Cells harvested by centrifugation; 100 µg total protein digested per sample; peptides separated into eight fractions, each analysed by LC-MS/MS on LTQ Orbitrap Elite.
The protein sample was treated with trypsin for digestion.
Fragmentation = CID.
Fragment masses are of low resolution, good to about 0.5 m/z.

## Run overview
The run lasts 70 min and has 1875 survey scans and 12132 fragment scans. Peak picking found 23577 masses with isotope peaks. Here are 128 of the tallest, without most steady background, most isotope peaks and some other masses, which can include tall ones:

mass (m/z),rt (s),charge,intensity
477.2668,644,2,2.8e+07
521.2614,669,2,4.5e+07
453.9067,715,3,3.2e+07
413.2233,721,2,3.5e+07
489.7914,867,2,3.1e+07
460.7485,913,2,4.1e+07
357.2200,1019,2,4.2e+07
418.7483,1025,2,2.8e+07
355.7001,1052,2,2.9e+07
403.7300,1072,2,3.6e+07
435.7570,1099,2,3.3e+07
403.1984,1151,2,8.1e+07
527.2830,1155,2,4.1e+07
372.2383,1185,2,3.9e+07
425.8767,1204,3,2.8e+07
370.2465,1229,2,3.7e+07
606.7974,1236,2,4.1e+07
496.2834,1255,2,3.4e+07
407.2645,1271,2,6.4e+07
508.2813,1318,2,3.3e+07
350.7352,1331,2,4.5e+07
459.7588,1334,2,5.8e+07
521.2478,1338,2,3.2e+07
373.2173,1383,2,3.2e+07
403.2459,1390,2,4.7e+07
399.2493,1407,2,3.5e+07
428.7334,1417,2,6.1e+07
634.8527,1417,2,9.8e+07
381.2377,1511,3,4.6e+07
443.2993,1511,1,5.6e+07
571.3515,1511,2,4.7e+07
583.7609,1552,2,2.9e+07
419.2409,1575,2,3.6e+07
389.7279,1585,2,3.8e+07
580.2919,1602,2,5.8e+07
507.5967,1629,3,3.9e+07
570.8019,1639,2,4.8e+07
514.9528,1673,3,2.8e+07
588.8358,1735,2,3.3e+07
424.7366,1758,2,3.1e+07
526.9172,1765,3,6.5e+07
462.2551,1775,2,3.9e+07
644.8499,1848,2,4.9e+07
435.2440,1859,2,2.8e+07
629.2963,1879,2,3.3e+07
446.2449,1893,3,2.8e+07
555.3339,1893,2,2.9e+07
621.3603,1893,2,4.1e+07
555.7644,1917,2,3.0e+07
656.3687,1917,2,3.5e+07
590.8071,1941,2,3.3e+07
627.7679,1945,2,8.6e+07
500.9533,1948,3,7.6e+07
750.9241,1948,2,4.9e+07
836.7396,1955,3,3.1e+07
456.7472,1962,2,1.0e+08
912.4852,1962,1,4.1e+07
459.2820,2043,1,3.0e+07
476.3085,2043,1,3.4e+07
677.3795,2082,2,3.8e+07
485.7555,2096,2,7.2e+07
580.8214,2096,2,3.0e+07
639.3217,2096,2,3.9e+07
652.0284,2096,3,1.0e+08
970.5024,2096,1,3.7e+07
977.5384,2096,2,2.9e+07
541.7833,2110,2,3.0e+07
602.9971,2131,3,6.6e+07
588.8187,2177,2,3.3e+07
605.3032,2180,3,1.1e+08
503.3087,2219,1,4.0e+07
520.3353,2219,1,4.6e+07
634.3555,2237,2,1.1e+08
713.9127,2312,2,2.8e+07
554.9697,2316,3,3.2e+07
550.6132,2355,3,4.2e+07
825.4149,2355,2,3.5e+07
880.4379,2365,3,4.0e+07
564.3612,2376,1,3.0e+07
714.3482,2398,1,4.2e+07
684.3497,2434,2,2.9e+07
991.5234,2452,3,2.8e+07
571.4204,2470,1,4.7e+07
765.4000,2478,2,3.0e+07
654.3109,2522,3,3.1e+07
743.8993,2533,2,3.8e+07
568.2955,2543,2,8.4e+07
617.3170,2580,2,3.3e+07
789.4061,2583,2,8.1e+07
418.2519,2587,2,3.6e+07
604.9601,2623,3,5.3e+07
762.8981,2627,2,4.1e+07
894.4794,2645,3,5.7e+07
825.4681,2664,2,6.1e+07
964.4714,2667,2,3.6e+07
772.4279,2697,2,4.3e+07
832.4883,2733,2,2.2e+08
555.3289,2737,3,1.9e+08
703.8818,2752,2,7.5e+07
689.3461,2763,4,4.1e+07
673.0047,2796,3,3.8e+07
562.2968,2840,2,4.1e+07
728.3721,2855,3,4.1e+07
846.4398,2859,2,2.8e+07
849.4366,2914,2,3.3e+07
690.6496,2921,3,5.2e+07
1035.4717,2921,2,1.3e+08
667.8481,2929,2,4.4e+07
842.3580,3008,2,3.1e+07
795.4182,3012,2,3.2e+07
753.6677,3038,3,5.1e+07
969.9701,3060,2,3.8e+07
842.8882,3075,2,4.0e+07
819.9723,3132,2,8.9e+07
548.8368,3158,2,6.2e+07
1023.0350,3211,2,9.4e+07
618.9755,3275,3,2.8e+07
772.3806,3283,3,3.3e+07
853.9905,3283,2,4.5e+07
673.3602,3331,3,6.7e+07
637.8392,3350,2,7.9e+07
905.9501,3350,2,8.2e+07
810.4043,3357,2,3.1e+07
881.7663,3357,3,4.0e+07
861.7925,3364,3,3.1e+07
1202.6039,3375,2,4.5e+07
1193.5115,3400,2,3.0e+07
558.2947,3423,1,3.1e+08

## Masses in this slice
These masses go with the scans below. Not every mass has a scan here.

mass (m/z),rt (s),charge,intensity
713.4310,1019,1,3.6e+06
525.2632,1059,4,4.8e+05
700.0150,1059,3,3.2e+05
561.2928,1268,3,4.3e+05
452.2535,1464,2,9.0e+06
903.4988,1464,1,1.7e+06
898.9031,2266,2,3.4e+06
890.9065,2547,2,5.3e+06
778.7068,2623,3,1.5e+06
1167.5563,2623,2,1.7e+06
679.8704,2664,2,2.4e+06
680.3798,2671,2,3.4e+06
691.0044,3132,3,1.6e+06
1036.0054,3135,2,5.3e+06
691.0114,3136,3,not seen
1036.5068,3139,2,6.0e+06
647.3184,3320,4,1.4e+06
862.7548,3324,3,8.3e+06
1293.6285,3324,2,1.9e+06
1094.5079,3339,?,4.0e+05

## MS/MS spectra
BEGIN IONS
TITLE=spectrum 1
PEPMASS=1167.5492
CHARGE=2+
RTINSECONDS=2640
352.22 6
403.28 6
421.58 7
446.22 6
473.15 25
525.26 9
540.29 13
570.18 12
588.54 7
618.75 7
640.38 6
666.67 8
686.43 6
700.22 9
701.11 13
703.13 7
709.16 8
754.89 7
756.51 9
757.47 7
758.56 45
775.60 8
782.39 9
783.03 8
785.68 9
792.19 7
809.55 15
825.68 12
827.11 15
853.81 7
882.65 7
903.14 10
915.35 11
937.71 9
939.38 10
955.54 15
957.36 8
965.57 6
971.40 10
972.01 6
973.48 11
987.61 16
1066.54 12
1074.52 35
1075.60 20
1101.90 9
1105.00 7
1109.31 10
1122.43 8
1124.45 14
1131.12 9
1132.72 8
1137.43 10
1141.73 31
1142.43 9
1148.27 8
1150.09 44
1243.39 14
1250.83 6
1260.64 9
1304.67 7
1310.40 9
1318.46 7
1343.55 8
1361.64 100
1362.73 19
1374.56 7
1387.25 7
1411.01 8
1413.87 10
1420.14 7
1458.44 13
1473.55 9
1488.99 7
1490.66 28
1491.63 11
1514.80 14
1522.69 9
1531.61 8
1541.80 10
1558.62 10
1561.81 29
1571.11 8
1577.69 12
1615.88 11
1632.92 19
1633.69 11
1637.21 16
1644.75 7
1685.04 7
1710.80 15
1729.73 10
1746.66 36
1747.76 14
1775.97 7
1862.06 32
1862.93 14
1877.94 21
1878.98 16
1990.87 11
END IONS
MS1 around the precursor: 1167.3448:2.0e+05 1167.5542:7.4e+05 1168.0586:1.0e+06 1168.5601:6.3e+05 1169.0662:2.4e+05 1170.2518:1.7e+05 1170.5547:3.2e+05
Ranked matches:
1. GQASIMNAAEGETSTQGLDGLGAR (very strong, 99%)
Annotation: 473.15 [y5]; 570.18 [b6-H2O or y6-H2O]; 756.51 [b8-NH3]; 758.56 [y8]; 939.38 [y19(2+)]; 955.54 [b10-H2O]; 973.48 [b10]; 987.61 [y10]; 1074.52 [y11]; 1075.60 [y11 13C]; 1142.43 [b12-NH3]; 1260.64 [b13]; 1304.67 [y13]; 1361.64 [y14]; 1362.73 [y14 13C]; 1490.66 [y15]; 1491.63 [y15 13C]; 1558.62 [b16-H2O]; 1561.81 [y16]; 1615.88 [b17-H2O or y17-NH3]; 1632.92 [y17]; 1729.73 [b18-NH3 or y18-NH3]; 1746.66 [y18]; 1747.76 [y18 13C]; 1862.06 [b19]; 1862.93 [b19 13C]; 1877.94 [y19]; 1878.98 [y19 13C]; 1990.87 [y20]

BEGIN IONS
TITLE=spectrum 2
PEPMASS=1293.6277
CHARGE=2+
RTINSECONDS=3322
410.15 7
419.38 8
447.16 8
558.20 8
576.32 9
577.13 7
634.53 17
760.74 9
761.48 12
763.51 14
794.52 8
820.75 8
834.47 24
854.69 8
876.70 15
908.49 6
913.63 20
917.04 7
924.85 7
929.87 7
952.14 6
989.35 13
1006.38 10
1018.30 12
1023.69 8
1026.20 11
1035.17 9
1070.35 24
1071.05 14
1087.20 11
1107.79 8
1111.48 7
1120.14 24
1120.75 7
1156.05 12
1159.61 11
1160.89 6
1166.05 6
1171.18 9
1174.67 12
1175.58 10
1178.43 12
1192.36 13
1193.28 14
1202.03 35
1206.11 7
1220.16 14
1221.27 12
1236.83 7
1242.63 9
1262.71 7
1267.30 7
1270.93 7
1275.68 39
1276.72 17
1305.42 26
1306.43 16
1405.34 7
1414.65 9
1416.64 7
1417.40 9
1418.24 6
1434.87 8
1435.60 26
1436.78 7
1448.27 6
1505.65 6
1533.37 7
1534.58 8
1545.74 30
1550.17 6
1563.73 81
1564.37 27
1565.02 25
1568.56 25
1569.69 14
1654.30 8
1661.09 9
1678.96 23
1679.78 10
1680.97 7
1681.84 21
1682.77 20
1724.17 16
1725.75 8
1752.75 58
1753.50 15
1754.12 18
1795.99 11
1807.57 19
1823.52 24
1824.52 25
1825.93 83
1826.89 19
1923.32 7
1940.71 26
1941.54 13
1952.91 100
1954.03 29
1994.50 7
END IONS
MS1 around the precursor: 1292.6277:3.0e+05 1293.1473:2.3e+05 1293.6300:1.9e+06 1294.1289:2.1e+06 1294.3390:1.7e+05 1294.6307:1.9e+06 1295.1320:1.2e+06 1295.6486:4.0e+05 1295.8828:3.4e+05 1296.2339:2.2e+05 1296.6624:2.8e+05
Ranked matches:
1. LAYVAQDFDEEMRLAAESSALEK (very strong, 99%)
Annotation: 419.38 [a4]; 447.16 [b4]; 634.53 [y6]; 761.48 [b7]; 763.51 [y7]; 834.47 [y8]; 908.49 [b8]; 913.63 [y16(2+)]; 1006.38 [b9-NH3]; 1018.30 [y10]; 1035.17 [y18(2+)]; 1120.14 [y20(2+)]; 1156.05 [b21(2+)]; 1174.67 [y11]; 1175.58 [y11 13C]; 1202.03 [y21(2+)]; 1305.42 [y12]; 1306.43 [y12 13C]; 1416.64 [y13-H2O]; 1434.87 [y13]; 1545.74 [y14-H2O]; 1563.73 [y14]; 1568.56 [b13]; 1569.69 [b13 13C]; 1678.96 [y15]; 1679.78 [y15 13C]; 1681.84 [b14]; 1682.77 [b14 13C]; 1752.75 [b15]; 1825.93 [y16]; 1826.89 [y16 13C]; 1940.71 [y17]; 1941.54 [y17 13C]; 1952.91 [b17]; 1954.03 [b17 13C]

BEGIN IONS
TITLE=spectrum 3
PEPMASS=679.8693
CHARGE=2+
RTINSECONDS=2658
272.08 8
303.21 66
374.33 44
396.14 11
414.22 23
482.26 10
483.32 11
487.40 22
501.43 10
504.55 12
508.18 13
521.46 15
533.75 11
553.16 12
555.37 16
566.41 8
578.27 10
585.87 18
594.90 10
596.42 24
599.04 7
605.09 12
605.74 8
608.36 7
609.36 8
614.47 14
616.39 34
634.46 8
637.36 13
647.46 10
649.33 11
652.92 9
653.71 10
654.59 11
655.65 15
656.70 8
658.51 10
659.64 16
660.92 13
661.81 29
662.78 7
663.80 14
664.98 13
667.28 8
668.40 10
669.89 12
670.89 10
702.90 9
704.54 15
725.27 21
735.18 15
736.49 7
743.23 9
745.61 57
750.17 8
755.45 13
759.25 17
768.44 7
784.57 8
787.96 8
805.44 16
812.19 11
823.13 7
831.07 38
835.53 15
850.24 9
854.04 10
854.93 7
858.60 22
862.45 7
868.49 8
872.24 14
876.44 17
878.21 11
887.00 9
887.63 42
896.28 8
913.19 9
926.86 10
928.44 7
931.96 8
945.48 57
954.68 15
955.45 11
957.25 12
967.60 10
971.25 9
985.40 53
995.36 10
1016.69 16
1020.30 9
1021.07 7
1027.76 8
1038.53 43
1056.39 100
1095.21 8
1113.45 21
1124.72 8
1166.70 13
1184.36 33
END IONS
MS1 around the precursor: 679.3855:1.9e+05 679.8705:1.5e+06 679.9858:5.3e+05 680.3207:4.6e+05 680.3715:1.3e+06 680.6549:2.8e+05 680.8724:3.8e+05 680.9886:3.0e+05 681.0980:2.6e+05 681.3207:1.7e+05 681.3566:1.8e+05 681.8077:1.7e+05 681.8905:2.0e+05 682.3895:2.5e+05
Ranked matches:
1. GLTAASLEEIAGAR (very strong, 99%)
Annotation: 272.08 [b3]; 303.21 [y3]; 374.33 [y4]; 396.14 [b5-H2O]; 414.22 [b5]; 483.32 [b6-H2O]; 487.40 [y5]; 501.43 [b6]; 594.90 [y12(2+)]; 596.42 [b7-H2O]; 614.47 [b7]; 616.39 [y6]; 745.61 [y7]; 858.60 [y8]; 928.44 [y9-NH3]; 945.48 [y9]; 967.60 [b10-H2O]; 985.40 [b10]; 1016.69 [y10]; 1038.53 [b11-H2O]; 1056.39 [b11]; 1166.70 [b13-H2O]

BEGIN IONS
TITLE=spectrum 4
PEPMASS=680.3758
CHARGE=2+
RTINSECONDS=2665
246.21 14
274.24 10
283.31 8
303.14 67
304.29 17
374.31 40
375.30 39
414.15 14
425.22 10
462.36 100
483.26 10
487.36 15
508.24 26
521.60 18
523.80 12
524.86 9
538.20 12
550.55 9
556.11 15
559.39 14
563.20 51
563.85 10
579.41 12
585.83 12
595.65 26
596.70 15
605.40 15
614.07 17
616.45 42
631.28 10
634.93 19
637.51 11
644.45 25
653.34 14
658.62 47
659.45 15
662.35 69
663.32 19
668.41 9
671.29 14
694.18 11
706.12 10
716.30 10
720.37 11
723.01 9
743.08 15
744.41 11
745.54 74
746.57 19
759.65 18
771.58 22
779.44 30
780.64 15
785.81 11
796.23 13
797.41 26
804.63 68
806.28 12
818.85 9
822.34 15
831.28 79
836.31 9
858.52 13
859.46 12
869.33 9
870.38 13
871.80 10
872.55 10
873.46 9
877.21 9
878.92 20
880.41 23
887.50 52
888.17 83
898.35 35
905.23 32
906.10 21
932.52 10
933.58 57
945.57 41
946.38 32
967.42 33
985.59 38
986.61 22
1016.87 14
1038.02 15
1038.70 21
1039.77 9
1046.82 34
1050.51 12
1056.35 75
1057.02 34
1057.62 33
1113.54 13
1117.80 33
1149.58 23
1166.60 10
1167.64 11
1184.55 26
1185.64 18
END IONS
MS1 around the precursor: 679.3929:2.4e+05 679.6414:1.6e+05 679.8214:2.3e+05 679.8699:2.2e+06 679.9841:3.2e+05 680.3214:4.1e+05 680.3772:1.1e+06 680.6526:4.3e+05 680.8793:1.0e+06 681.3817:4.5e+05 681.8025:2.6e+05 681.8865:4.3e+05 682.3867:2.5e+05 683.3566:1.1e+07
Ranked matches:
1. GLTAASLEEIAGAR as its M+1 isotope (very strong, 99%)
Annotation: 246.21 [y2]; 303.14 [y3]; 374.31 [y4]; 414.15 [b5]; 483.26 [b6-H2O]; 487.36 [y5]; 616.45 [y6]; 745.54 [y7]; 746.57 [y7 13C]; 858.52 [y8]; 872.55 [b9]; 945.57 [y9]; 946.38 [y9 13C]; 985.59 [b10]; 986.61 [b10 13C]; 1038.70 [b11-H2O]; 1039.77 [b11-H2O 13C]; 1113.54 [b12]; 1166.60 [b13-H2O]; 1184.55 [b13]; 1185.64 [b13 13C]

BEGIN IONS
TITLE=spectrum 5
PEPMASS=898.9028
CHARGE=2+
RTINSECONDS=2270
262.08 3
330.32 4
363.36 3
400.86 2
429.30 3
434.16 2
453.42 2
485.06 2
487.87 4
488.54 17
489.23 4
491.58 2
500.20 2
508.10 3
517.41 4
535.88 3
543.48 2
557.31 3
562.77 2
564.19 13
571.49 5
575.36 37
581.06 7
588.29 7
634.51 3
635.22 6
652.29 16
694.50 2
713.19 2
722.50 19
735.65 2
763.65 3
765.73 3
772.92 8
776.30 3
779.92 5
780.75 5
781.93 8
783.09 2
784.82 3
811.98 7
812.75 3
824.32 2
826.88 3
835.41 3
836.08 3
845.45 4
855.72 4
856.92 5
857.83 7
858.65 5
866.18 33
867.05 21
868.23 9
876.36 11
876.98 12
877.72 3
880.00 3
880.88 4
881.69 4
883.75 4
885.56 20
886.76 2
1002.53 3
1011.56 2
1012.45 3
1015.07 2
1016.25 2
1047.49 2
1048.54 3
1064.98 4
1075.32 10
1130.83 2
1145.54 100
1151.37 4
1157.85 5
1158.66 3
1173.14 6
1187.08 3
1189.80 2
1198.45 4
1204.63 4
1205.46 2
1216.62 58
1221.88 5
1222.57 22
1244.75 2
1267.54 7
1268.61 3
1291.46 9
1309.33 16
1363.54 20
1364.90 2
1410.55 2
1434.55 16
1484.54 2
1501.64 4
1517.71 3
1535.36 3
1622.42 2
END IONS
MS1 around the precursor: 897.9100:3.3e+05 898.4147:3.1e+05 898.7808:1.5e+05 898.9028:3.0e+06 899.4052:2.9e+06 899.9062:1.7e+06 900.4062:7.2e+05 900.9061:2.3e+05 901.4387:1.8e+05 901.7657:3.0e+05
Ranked matches:
1. YAQAM[+15.9949]APYYFSPESR (very strong, 99%)
Annotation: 262.08 [y2]; 363.36 [b3]; 434.16 [b4]; 488.54 [y4]; 557.31 [y5-H2O]; 564.19 [b5-NH3]; 575.36 [y5]; 635.22 [b6-NH3]; 652.29 [b6]; 722.50 [y6]; 772.92 [y13-H2O(2+)]; 885.56 [y7]; 1047.49 [a9]; 1048.54 [y8]; 1075.32 [b9]; 1145.54 [y9]; 1204.63 [b10-H2O]; 1216.62 [y10]; 1222.57 [b10]; 1291.46 [b11-H2O]; 1309.33 [b11]; 1363.54 [y11]; 1434.55 [y12]; 1517.71 [b13-H2O]

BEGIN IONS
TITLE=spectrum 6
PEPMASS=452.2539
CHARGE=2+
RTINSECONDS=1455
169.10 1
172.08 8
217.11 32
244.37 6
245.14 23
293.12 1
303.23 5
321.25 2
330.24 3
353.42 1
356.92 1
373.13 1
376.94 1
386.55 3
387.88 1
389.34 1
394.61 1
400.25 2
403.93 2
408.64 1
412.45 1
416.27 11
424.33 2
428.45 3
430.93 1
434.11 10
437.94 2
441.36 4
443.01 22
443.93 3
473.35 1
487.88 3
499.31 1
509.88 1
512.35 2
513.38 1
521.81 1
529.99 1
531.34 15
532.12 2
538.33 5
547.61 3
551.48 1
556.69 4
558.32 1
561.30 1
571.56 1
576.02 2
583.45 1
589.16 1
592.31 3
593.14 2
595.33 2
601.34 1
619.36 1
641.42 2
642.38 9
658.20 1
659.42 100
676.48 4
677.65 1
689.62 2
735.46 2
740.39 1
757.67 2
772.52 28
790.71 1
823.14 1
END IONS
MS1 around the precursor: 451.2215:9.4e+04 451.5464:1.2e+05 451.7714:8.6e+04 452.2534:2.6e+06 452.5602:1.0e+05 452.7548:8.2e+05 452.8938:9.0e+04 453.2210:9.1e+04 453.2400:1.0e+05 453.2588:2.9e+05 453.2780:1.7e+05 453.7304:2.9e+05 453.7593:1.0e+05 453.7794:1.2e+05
Ranked matches:
1. MIQDLGVK (very strong, 99%)
Annotation: 217.11 [a2]; 245.14 [b2]; 303.23 [y3]; 330.24 [y6(2+)]; 416.27 [y4]; 443.01 [parent-H2O(2+)]; 531.34 [y5]; 642.38 [y6-NH3]; 659.42 [y6]; 772.52 [y7]

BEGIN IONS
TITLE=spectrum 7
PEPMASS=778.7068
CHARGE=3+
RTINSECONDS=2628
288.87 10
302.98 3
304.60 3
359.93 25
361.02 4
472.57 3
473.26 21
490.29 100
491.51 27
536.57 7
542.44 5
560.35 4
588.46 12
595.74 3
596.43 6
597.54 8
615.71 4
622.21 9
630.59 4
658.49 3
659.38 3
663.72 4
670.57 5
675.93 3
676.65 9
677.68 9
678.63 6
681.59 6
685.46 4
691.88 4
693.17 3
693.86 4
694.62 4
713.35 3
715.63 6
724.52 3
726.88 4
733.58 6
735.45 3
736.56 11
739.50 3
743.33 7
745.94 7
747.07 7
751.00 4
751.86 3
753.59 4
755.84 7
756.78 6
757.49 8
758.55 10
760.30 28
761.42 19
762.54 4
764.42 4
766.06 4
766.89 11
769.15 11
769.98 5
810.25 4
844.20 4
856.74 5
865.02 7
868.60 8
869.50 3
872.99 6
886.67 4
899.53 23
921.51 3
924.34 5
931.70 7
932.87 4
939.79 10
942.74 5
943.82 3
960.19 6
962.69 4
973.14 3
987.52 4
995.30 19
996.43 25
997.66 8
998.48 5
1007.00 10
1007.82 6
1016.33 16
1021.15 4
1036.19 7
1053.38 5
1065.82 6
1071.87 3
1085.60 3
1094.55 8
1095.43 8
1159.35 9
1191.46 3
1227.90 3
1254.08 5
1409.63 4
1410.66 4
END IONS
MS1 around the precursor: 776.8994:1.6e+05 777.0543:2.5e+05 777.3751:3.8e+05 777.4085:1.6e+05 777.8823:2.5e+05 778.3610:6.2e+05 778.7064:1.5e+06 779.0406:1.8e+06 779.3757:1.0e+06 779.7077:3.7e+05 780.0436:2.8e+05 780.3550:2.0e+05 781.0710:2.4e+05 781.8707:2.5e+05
Same neutral mass as scan 1, in a different charge state and at about the same time. Shared peaks include that scan's y5, y8 and y19(2+).
Ranked matches:
1. GQASIMNAAEGETSTQGLDGLGAR (strong, 90%)
Annotation: 473.26 [y5]; 588.46 [y6 or b6]; 622.21 [b13-H2O(2+)]; 681.59 [y14(2+)]; 745.94 [y15(2+)]; 758.55 [y8]; 868.60 [y9-H2O]; 869.50 [y9-H2O 13C]; 886.67 [y9]; 939.79 [y19(2+)]; 996.43 [y20(2+)]; 1016.33 [b21(2+)]

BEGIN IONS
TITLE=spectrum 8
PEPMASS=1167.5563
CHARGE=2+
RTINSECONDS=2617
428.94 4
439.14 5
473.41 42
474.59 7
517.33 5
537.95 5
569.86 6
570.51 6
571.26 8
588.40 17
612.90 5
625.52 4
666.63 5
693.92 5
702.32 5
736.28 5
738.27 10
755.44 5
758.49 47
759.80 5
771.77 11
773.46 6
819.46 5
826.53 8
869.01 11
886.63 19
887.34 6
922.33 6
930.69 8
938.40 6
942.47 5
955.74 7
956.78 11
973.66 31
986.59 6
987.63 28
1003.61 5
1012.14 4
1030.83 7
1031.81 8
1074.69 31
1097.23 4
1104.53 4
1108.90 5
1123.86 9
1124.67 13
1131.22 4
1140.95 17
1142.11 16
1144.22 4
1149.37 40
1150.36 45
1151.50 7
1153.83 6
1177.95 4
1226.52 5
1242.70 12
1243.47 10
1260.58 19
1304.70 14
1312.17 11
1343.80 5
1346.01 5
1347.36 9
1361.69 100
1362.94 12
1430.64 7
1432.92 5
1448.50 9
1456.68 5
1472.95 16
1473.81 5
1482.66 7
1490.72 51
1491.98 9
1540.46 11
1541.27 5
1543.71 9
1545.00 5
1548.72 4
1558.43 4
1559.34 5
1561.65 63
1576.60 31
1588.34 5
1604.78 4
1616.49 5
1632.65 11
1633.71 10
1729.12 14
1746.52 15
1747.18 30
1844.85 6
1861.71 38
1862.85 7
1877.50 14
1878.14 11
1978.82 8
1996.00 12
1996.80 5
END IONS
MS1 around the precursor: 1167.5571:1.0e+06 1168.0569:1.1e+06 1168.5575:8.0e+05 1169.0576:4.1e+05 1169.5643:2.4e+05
The same neutral mass as scan 7, in a different charge state and at about the same time. The peaks in common include that scan's y5, y8 and y9.
Ranked matches:
1. GQASIMNAAEGETSTQGLDGLGAR (very strong, 99%)
Annotation: 439.14 [b5-H2O]; 473.41 [y5]; 474.59 [y5 13C]; 571.26 [b6-NH3 or y6-NH3]; 588.40 [y6 or b6]; 702.32 [b7]; 755.44 [b8-H2O]; 758.49 [y8]; 773.46 [b8]; 826.53 [b9-H2O]; 886.63 [y9]; 973.66 [b10]; 987.63 [y10]; 1074.69 [y11]; 1242.70 [b13-H2O]; 1260.58 [b13]; 1304.70 [y13]; 1343.80 [y14-H2O]; 1361.69 [y14]; 1430.64 [b15-H2O]; 1448.50 [b15]; 1490.72 [y15]; 1543.71 [y16-H2O]; 1548.72 [a16]; 1561.65 [y16]; 1576.60 [b16]; 1632.65 [y17]; 1747.18 [y18]; 1844.85 [b19-NH3]; 1861.71 [b19]; 1862.85 [b19 13C]; 1878.14 [y19]

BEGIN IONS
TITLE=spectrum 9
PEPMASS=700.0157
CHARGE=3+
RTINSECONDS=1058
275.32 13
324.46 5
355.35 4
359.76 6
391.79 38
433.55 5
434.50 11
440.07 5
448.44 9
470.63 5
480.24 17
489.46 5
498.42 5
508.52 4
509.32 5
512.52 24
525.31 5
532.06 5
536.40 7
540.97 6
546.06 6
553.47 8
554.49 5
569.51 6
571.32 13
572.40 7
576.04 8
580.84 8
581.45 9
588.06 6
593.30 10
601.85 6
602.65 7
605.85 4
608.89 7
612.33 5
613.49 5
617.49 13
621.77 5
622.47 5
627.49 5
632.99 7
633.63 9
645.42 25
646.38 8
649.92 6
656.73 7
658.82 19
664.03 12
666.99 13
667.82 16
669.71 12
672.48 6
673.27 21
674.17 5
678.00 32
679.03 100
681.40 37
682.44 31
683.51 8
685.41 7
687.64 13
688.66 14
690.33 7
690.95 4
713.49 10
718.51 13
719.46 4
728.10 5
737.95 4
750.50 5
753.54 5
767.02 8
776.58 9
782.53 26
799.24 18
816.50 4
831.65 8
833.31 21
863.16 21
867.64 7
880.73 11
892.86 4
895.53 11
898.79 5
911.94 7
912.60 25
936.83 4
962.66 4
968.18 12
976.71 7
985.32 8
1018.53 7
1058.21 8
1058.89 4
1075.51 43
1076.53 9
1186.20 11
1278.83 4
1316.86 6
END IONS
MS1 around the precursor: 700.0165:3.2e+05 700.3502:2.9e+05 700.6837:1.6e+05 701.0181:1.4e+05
Ranked matches:
1. M[+15.9949]REIVHIQGGQC[+57.0215]GNQVGAK (very strong, 99%)
Annotation: 275.32 [y3]; 391.79 [b6(2+)]; 448.44 [b7(2+)]; 512.52 [b8(2+)]; 540.97 [b9(2+)]; 569.51 [b10(2+)]; 576.04 [b15(3+)]; 633.63 [b11(2+)]; 645.42 [b5]; 646.38 [b5 13C]; 658.82 [y13(2+)]; 673.27 [y7]; 674.17 [y7 13C]; 713.49 [b12(2+)]; 782.53 [b6]; 799.24 [b14(2+)]; 833.31 [y8]; 863.16 [b15(2+)]; 895.53 [b7]; 912.60 [b16(2+)]; 1018.53 [y10]; 1075.51 [y11]; 1076.53 [y11 13C]

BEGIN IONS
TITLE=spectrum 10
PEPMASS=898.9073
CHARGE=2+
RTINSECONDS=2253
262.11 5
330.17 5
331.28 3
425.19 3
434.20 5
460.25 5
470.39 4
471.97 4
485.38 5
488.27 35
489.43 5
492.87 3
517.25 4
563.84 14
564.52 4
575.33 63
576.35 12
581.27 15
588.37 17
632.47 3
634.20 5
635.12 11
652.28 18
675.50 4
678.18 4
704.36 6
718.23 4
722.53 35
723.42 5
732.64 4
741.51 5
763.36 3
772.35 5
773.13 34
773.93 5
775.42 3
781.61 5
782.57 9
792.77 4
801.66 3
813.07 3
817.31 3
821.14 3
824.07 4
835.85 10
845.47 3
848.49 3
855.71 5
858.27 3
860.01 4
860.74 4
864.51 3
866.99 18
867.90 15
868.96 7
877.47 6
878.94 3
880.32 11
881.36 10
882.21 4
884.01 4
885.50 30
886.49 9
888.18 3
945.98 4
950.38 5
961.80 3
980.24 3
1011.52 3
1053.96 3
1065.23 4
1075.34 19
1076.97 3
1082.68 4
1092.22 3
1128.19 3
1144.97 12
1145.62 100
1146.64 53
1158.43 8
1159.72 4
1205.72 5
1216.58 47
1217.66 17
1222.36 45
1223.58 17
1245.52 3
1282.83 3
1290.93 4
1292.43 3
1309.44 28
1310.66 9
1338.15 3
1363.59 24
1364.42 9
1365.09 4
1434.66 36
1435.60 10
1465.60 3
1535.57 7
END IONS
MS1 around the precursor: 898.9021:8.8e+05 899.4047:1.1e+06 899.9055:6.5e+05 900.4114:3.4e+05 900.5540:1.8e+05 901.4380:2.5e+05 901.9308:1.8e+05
Same precursor as scan 5 and at about the same time. The peaks in common include that scan's y4, y5, y6, y7, y9, y10, y11 and y12.
Ranked matches:
1. YAQAM[+15.9949]APYYFSPESR (very strong, 99%)
Annotation: 262.11 [y2]; 434.20 [b4]; 488.27 [y4]; 489.43 [y4 13C]; 575.33 [y5]; 576.35 [y5 13C]; 581.27 [b5]; 634.20 [b6-H2O]; 635.12 [b6-NH3]; 652.28 [b6]; 704.36 [y6-H2O]; 722.53 [y6]; 723.42 [y6 13C]; 885.50 [y7]; 886.49 [y7 13C]; 1075.34 [b9]; 1145.62 [y9]; 1146.64 [y9 13C]; 1216.58 [y10]; 1217.66 [y10 13C]; 1222.36 [b10]; 1309.44 [b11]; 1363.59 [y11]; 1364.42 [y11 13C]; 1434.66 [y12]; 1435.60 [y12 13C]; 1535.57 [b13]

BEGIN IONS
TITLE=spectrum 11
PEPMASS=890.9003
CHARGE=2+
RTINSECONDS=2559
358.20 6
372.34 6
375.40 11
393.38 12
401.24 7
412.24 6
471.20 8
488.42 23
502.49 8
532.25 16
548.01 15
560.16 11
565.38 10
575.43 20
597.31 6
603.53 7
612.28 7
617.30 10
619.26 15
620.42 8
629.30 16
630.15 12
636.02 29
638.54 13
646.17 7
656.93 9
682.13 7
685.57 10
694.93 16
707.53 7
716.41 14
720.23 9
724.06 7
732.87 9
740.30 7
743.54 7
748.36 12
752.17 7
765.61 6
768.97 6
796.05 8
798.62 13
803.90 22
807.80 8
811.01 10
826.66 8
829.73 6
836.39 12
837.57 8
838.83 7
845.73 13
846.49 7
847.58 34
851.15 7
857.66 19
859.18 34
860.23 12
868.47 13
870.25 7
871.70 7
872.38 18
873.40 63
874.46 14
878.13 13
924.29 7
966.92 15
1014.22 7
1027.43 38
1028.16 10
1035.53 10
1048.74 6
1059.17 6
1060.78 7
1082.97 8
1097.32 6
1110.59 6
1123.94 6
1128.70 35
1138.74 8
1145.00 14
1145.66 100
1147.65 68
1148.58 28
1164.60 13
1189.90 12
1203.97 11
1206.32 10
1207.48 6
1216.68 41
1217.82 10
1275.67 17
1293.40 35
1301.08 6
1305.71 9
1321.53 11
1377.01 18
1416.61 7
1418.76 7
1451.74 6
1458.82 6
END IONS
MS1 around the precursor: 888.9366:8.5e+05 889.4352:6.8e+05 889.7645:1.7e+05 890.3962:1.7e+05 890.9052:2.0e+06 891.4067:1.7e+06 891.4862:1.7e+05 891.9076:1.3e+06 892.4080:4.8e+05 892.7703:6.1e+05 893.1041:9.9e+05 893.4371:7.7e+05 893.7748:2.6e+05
Compared with scan 5, this peptide measures about 16.00 Da lighter. Shared peaks include scan 5's y4, y5, y8, y9 and y10. Shifted by that mass: scan 5's b11 to 1293.40, y12 to 1418.76.
Ranked matches:
1. YAQAMAPYYFSPESR (very strong, 99%)
Annotation: 488.42 [y4]; 565.38 [b5]; 575.43 [y5]; 619.26 [b6-NH3]; 620.42 [b6-NH3 13C]; 716.41 [b7-NH3]; 868.47 [y7-NH3 or a8]; 1048.74 [y8]; 1145.66 [y9]; 1216.68 [y10]; 1217.82 [y10 13C]; 1275.67 [b11-H2O]; 1293.40 [b11]; 1418.76 [y12]

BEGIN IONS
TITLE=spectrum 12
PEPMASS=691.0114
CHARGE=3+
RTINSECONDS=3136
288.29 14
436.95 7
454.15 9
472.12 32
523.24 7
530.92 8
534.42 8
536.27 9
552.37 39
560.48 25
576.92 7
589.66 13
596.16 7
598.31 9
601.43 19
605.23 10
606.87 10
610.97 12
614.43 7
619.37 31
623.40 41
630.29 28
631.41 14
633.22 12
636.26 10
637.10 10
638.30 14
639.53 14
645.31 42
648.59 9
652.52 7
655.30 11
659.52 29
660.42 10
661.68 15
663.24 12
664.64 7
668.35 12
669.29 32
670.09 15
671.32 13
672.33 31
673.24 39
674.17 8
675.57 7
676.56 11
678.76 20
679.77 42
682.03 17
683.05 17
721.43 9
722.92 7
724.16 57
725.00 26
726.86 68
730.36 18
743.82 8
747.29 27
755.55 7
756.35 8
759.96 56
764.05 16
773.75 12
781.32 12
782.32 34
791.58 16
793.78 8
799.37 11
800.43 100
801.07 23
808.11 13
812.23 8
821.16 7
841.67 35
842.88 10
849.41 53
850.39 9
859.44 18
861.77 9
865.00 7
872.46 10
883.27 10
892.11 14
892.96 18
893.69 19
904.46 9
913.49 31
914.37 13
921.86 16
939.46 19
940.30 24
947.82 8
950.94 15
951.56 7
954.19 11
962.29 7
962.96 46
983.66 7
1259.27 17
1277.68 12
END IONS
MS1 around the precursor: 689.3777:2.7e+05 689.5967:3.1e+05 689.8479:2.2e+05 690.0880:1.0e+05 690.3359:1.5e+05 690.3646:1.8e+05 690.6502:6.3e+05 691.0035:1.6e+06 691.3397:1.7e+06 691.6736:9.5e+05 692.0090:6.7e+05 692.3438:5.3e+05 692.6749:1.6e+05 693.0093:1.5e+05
Ranked matches:
1. GLDSVFYTNSGAEAVENAVK (strong, 90%)
Annotation: 472.12 [b5]; 560.48 [y5]; 601.43 [b6-H2O]; 606.87 [b12(2+)]; 619.37 [b6]; 645.31 [y13(2+)]; 659.52 [y6]; 660.42 [y6 13C]; 726.86 [y14(2+)]; 730.36 [y7]; 756.35 [b15(2+)]; 782.32 [b7]; 800.43 [y15(2+)]; 821.16 [b16(2+)]; 859.44 [y8]; 883.27 [b8]; 893.69 [y17(2+)]; 913.49 [b18(2+)]; 950.94 [y18(2+)]; 954.19 [b19-H2O(2+)]; 962.96 [b19(2+)]

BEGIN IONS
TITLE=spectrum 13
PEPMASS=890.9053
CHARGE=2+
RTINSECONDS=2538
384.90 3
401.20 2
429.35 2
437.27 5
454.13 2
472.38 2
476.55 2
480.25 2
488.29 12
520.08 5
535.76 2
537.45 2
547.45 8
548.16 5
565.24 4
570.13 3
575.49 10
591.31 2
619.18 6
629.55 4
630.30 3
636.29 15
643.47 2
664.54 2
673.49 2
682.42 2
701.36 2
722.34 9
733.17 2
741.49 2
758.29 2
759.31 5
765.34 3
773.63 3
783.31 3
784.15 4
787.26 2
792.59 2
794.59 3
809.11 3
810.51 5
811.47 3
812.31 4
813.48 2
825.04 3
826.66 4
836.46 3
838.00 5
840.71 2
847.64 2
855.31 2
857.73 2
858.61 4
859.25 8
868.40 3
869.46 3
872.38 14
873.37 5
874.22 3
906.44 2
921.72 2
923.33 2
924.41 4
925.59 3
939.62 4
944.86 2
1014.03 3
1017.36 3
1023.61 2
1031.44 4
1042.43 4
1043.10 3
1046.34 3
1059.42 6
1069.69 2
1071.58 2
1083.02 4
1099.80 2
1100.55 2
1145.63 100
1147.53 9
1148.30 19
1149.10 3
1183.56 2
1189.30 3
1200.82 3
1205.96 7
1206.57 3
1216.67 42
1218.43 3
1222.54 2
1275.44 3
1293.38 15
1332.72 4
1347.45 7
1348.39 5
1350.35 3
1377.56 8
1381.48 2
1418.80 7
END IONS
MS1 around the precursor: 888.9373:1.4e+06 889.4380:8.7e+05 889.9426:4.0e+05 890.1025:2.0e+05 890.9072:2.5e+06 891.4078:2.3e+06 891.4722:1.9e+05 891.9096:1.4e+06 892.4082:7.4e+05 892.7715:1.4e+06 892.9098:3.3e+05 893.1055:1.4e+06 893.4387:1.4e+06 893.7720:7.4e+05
Same precursor as scan 11 and at about the same time. The peaks in common include scan 11's b5, b11, y4, y5, y9, y10 and y12.
Ranked matches:
1. YAQAMAPYYFSPESR (very strong, 99%)
Annotation: 488.29 [y4]; 548.16 [b5-NH3]; 565.24 [b5]; 575.49 [y5]; 619.18 [b6-NH3]; 636.29 [b6]; 722.34 [y6]; 1042.43 [b9-NH3]; 1059.42 [b9]; 1145.63 [y9]; 1206.57 [b10]; 1216.67 [y10]; 1293.38 [b11]; 1418.80 [y12]

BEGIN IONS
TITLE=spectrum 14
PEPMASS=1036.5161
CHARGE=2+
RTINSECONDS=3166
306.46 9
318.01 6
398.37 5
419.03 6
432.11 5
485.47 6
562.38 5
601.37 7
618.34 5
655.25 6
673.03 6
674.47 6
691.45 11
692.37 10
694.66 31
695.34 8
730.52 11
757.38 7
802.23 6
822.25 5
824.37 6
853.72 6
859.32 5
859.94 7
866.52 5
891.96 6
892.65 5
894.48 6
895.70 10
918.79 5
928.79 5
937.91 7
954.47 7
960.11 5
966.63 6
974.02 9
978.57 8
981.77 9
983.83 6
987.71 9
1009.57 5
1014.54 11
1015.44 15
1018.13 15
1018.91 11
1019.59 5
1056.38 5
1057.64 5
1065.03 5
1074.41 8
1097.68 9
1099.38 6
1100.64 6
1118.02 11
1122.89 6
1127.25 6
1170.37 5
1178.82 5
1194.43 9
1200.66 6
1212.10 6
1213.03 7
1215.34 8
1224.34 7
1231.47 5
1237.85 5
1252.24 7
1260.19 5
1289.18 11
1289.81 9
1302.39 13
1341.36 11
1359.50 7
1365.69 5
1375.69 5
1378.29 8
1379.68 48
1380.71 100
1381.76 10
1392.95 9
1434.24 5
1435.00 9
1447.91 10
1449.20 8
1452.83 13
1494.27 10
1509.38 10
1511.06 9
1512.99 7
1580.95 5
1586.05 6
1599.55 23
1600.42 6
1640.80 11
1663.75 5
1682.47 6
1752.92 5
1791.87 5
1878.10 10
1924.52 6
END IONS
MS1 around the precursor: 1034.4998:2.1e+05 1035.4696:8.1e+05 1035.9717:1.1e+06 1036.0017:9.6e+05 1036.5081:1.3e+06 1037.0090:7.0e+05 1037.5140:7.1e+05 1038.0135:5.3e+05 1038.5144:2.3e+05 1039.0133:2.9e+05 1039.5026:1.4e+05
Ranked matches:
1. GLDSVFYTNSGAEAVENAVK as its M+1 isotope (moderate, 80%)
Annotation: 601.37 [b6-H2O]; 730.52 [y7]; 859.32 [y8]; 987.71 [y10]; 1057.64 [y11-NH3]; 1074.41 [y11]; 1194.43 [b12-H2O]; 1289.81 [y13]; 1452.83 [y14]; 1599.55 [y15]; 1600.42 [y15 13C]; 1640.80 [b16]

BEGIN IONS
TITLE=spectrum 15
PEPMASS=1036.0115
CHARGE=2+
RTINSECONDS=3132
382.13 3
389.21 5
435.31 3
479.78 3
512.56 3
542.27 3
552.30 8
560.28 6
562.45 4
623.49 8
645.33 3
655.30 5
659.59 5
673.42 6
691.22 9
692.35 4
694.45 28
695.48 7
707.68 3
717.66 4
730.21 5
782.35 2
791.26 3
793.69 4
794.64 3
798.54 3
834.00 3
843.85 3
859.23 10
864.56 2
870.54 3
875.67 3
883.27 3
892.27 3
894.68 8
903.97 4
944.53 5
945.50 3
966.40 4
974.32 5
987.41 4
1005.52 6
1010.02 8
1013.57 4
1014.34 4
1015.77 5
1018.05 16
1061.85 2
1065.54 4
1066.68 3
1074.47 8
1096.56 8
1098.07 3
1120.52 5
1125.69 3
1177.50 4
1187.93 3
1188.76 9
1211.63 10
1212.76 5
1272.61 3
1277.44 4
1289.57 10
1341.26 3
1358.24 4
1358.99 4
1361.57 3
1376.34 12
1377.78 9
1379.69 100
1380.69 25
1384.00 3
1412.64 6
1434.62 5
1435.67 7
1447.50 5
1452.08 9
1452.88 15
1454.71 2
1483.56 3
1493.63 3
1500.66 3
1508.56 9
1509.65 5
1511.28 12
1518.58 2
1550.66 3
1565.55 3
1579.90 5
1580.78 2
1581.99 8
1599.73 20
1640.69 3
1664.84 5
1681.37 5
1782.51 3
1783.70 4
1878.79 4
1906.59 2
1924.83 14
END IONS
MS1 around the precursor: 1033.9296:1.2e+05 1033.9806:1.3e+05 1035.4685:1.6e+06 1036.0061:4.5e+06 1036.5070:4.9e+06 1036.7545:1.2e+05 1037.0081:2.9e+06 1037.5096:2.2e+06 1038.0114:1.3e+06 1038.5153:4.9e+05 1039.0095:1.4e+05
The same neutral mass as scan 12, in a different charge state and at about the same time. The peaks in common include scan 12's b7, b8, y5, y7 and y8.
Ranked matches:
1. GLDSVFYTNSGAEAVENAVK (very strong, 99%)
Annotation: 542.27 [y5-H2O]; 560.28 [y5]; 730.21 [y7]; 782.35 [b7]; 859.23 [y8]; 883.27 [b8]; 987.41 [y10]; 1074.47 [y11]; 1188.76 [y12]; 1272.61 [y13-NH3]; 1289.57 [y13]; 1412.64 [b14]; 1434.62 [y14-H2O]; 1435.67 [y14-NH3]; 1452.88 [y14]; 1493.63 [b15-H2O]; 1599.73 [y15]; 1640.69 [b16]; 1924.83 [b19]

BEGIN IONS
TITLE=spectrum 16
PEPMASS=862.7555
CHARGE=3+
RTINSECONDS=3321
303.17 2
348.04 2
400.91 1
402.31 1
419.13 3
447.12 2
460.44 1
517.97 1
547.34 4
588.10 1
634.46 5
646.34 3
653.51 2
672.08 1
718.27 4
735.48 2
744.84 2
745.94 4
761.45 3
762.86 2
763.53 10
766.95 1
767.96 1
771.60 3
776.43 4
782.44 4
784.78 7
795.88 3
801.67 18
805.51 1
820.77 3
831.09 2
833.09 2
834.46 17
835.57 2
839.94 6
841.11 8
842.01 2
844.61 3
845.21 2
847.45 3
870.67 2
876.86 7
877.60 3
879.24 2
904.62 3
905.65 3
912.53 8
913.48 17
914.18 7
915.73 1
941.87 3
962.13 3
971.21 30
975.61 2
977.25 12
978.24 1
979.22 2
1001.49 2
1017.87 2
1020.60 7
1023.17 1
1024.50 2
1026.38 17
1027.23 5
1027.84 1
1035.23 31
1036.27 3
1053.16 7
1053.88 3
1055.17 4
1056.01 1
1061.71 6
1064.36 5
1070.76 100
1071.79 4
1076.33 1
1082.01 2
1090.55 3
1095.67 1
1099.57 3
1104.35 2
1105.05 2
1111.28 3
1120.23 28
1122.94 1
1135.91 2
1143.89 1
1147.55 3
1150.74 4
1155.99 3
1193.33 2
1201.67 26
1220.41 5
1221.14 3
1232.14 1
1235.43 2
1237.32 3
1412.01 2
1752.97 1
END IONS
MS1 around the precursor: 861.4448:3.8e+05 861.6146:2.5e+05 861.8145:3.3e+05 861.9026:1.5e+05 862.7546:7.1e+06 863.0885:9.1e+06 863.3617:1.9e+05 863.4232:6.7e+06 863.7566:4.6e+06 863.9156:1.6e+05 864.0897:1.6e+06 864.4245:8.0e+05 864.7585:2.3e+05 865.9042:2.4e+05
The same neutral mass as scan 2, at another charge and at about the same time. Shared peaks include that scan's b7, y6, y7, y8, y16(2+), y18(2+), y20(2+) and y21(2+).
Ranked matches:
1. LAYVAQDFDEEMRLAAESSALEK (very strong, 99%)
Annotation: 547.34 [y5]; 634.46 [y6]; 646.34 [b6]; 653.51 [y12(2+)]; 718.27 [y13(2+)]; 761.45 [b7]; 763.53 [y7]; 782.44 [y14(2+)]; 801.67 [y21(3+)]; 834.46 [y8]; 835.57 [y8 13C]; 839.94 [y15(2+)]; 905.65 [y9]; 912.53 [b16(2+)]; 913.48 [y16(2+)]; 971.21 [y17(2+)]; 977.25 [b17(2+)]; 1020.60 [b18(2+)]; 1026.38 [y18-H2O(2+) or y18-NH3(2+)]; 1035.23 [y18(2+)]; 1055.17 [b19-H2O(2+)]; 1064.36 [b19(2+)]; 1070.76 [y19(2+)]; 1099.57 [b20(2+)]; 1120.23 [y20(2+)]; 1201.67 [y21(2+)]; 1237.32 [y22(2+)]

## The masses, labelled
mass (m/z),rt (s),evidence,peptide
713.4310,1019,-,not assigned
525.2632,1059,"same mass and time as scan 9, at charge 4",M[+15.9949]REIVHIQGGQC[+57.0215]GNQVGAK
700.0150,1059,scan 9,M[+15.9949]REIVHIQGGQC[+57.0215]GNQVGAK
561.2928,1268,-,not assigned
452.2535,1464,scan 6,MIQDLGVK
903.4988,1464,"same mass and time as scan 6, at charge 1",MIQDLGVK
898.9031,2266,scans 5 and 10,YAQAM[+15.9949]APYYFSPESR
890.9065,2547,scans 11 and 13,YAQAMAPYYFSPESR
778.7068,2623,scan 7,GQASIMNAAEGETSTQGLDGLGAR
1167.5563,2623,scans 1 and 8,GQASIMNAAEGETSTQGLDGLGAR
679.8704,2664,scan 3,GLTAASLEEIAGAR
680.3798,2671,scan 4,GLTAASLEEIAGAR as its M+1 isotope
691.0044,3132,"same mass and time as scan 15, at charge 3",GLDSVFYTNSGAEAVENAVK
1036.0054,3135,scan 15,GLDSVFYTNSGAEAVENAVK
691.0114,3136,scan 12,GLDSVFYTNSGAEAVENAVK
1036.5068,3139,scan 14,GLDSVFYTNSGAEAVENAVK as its M+1 isotope (uncertain)
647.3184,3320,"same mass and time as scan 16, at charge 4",LAYVAQDFDEEMRLAAESSALEK
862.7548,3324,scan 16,LAYVAQDFDEEMRLAAESSALEK
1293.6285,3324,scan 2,LAYVAQDFDEEMRLAAESSALEK
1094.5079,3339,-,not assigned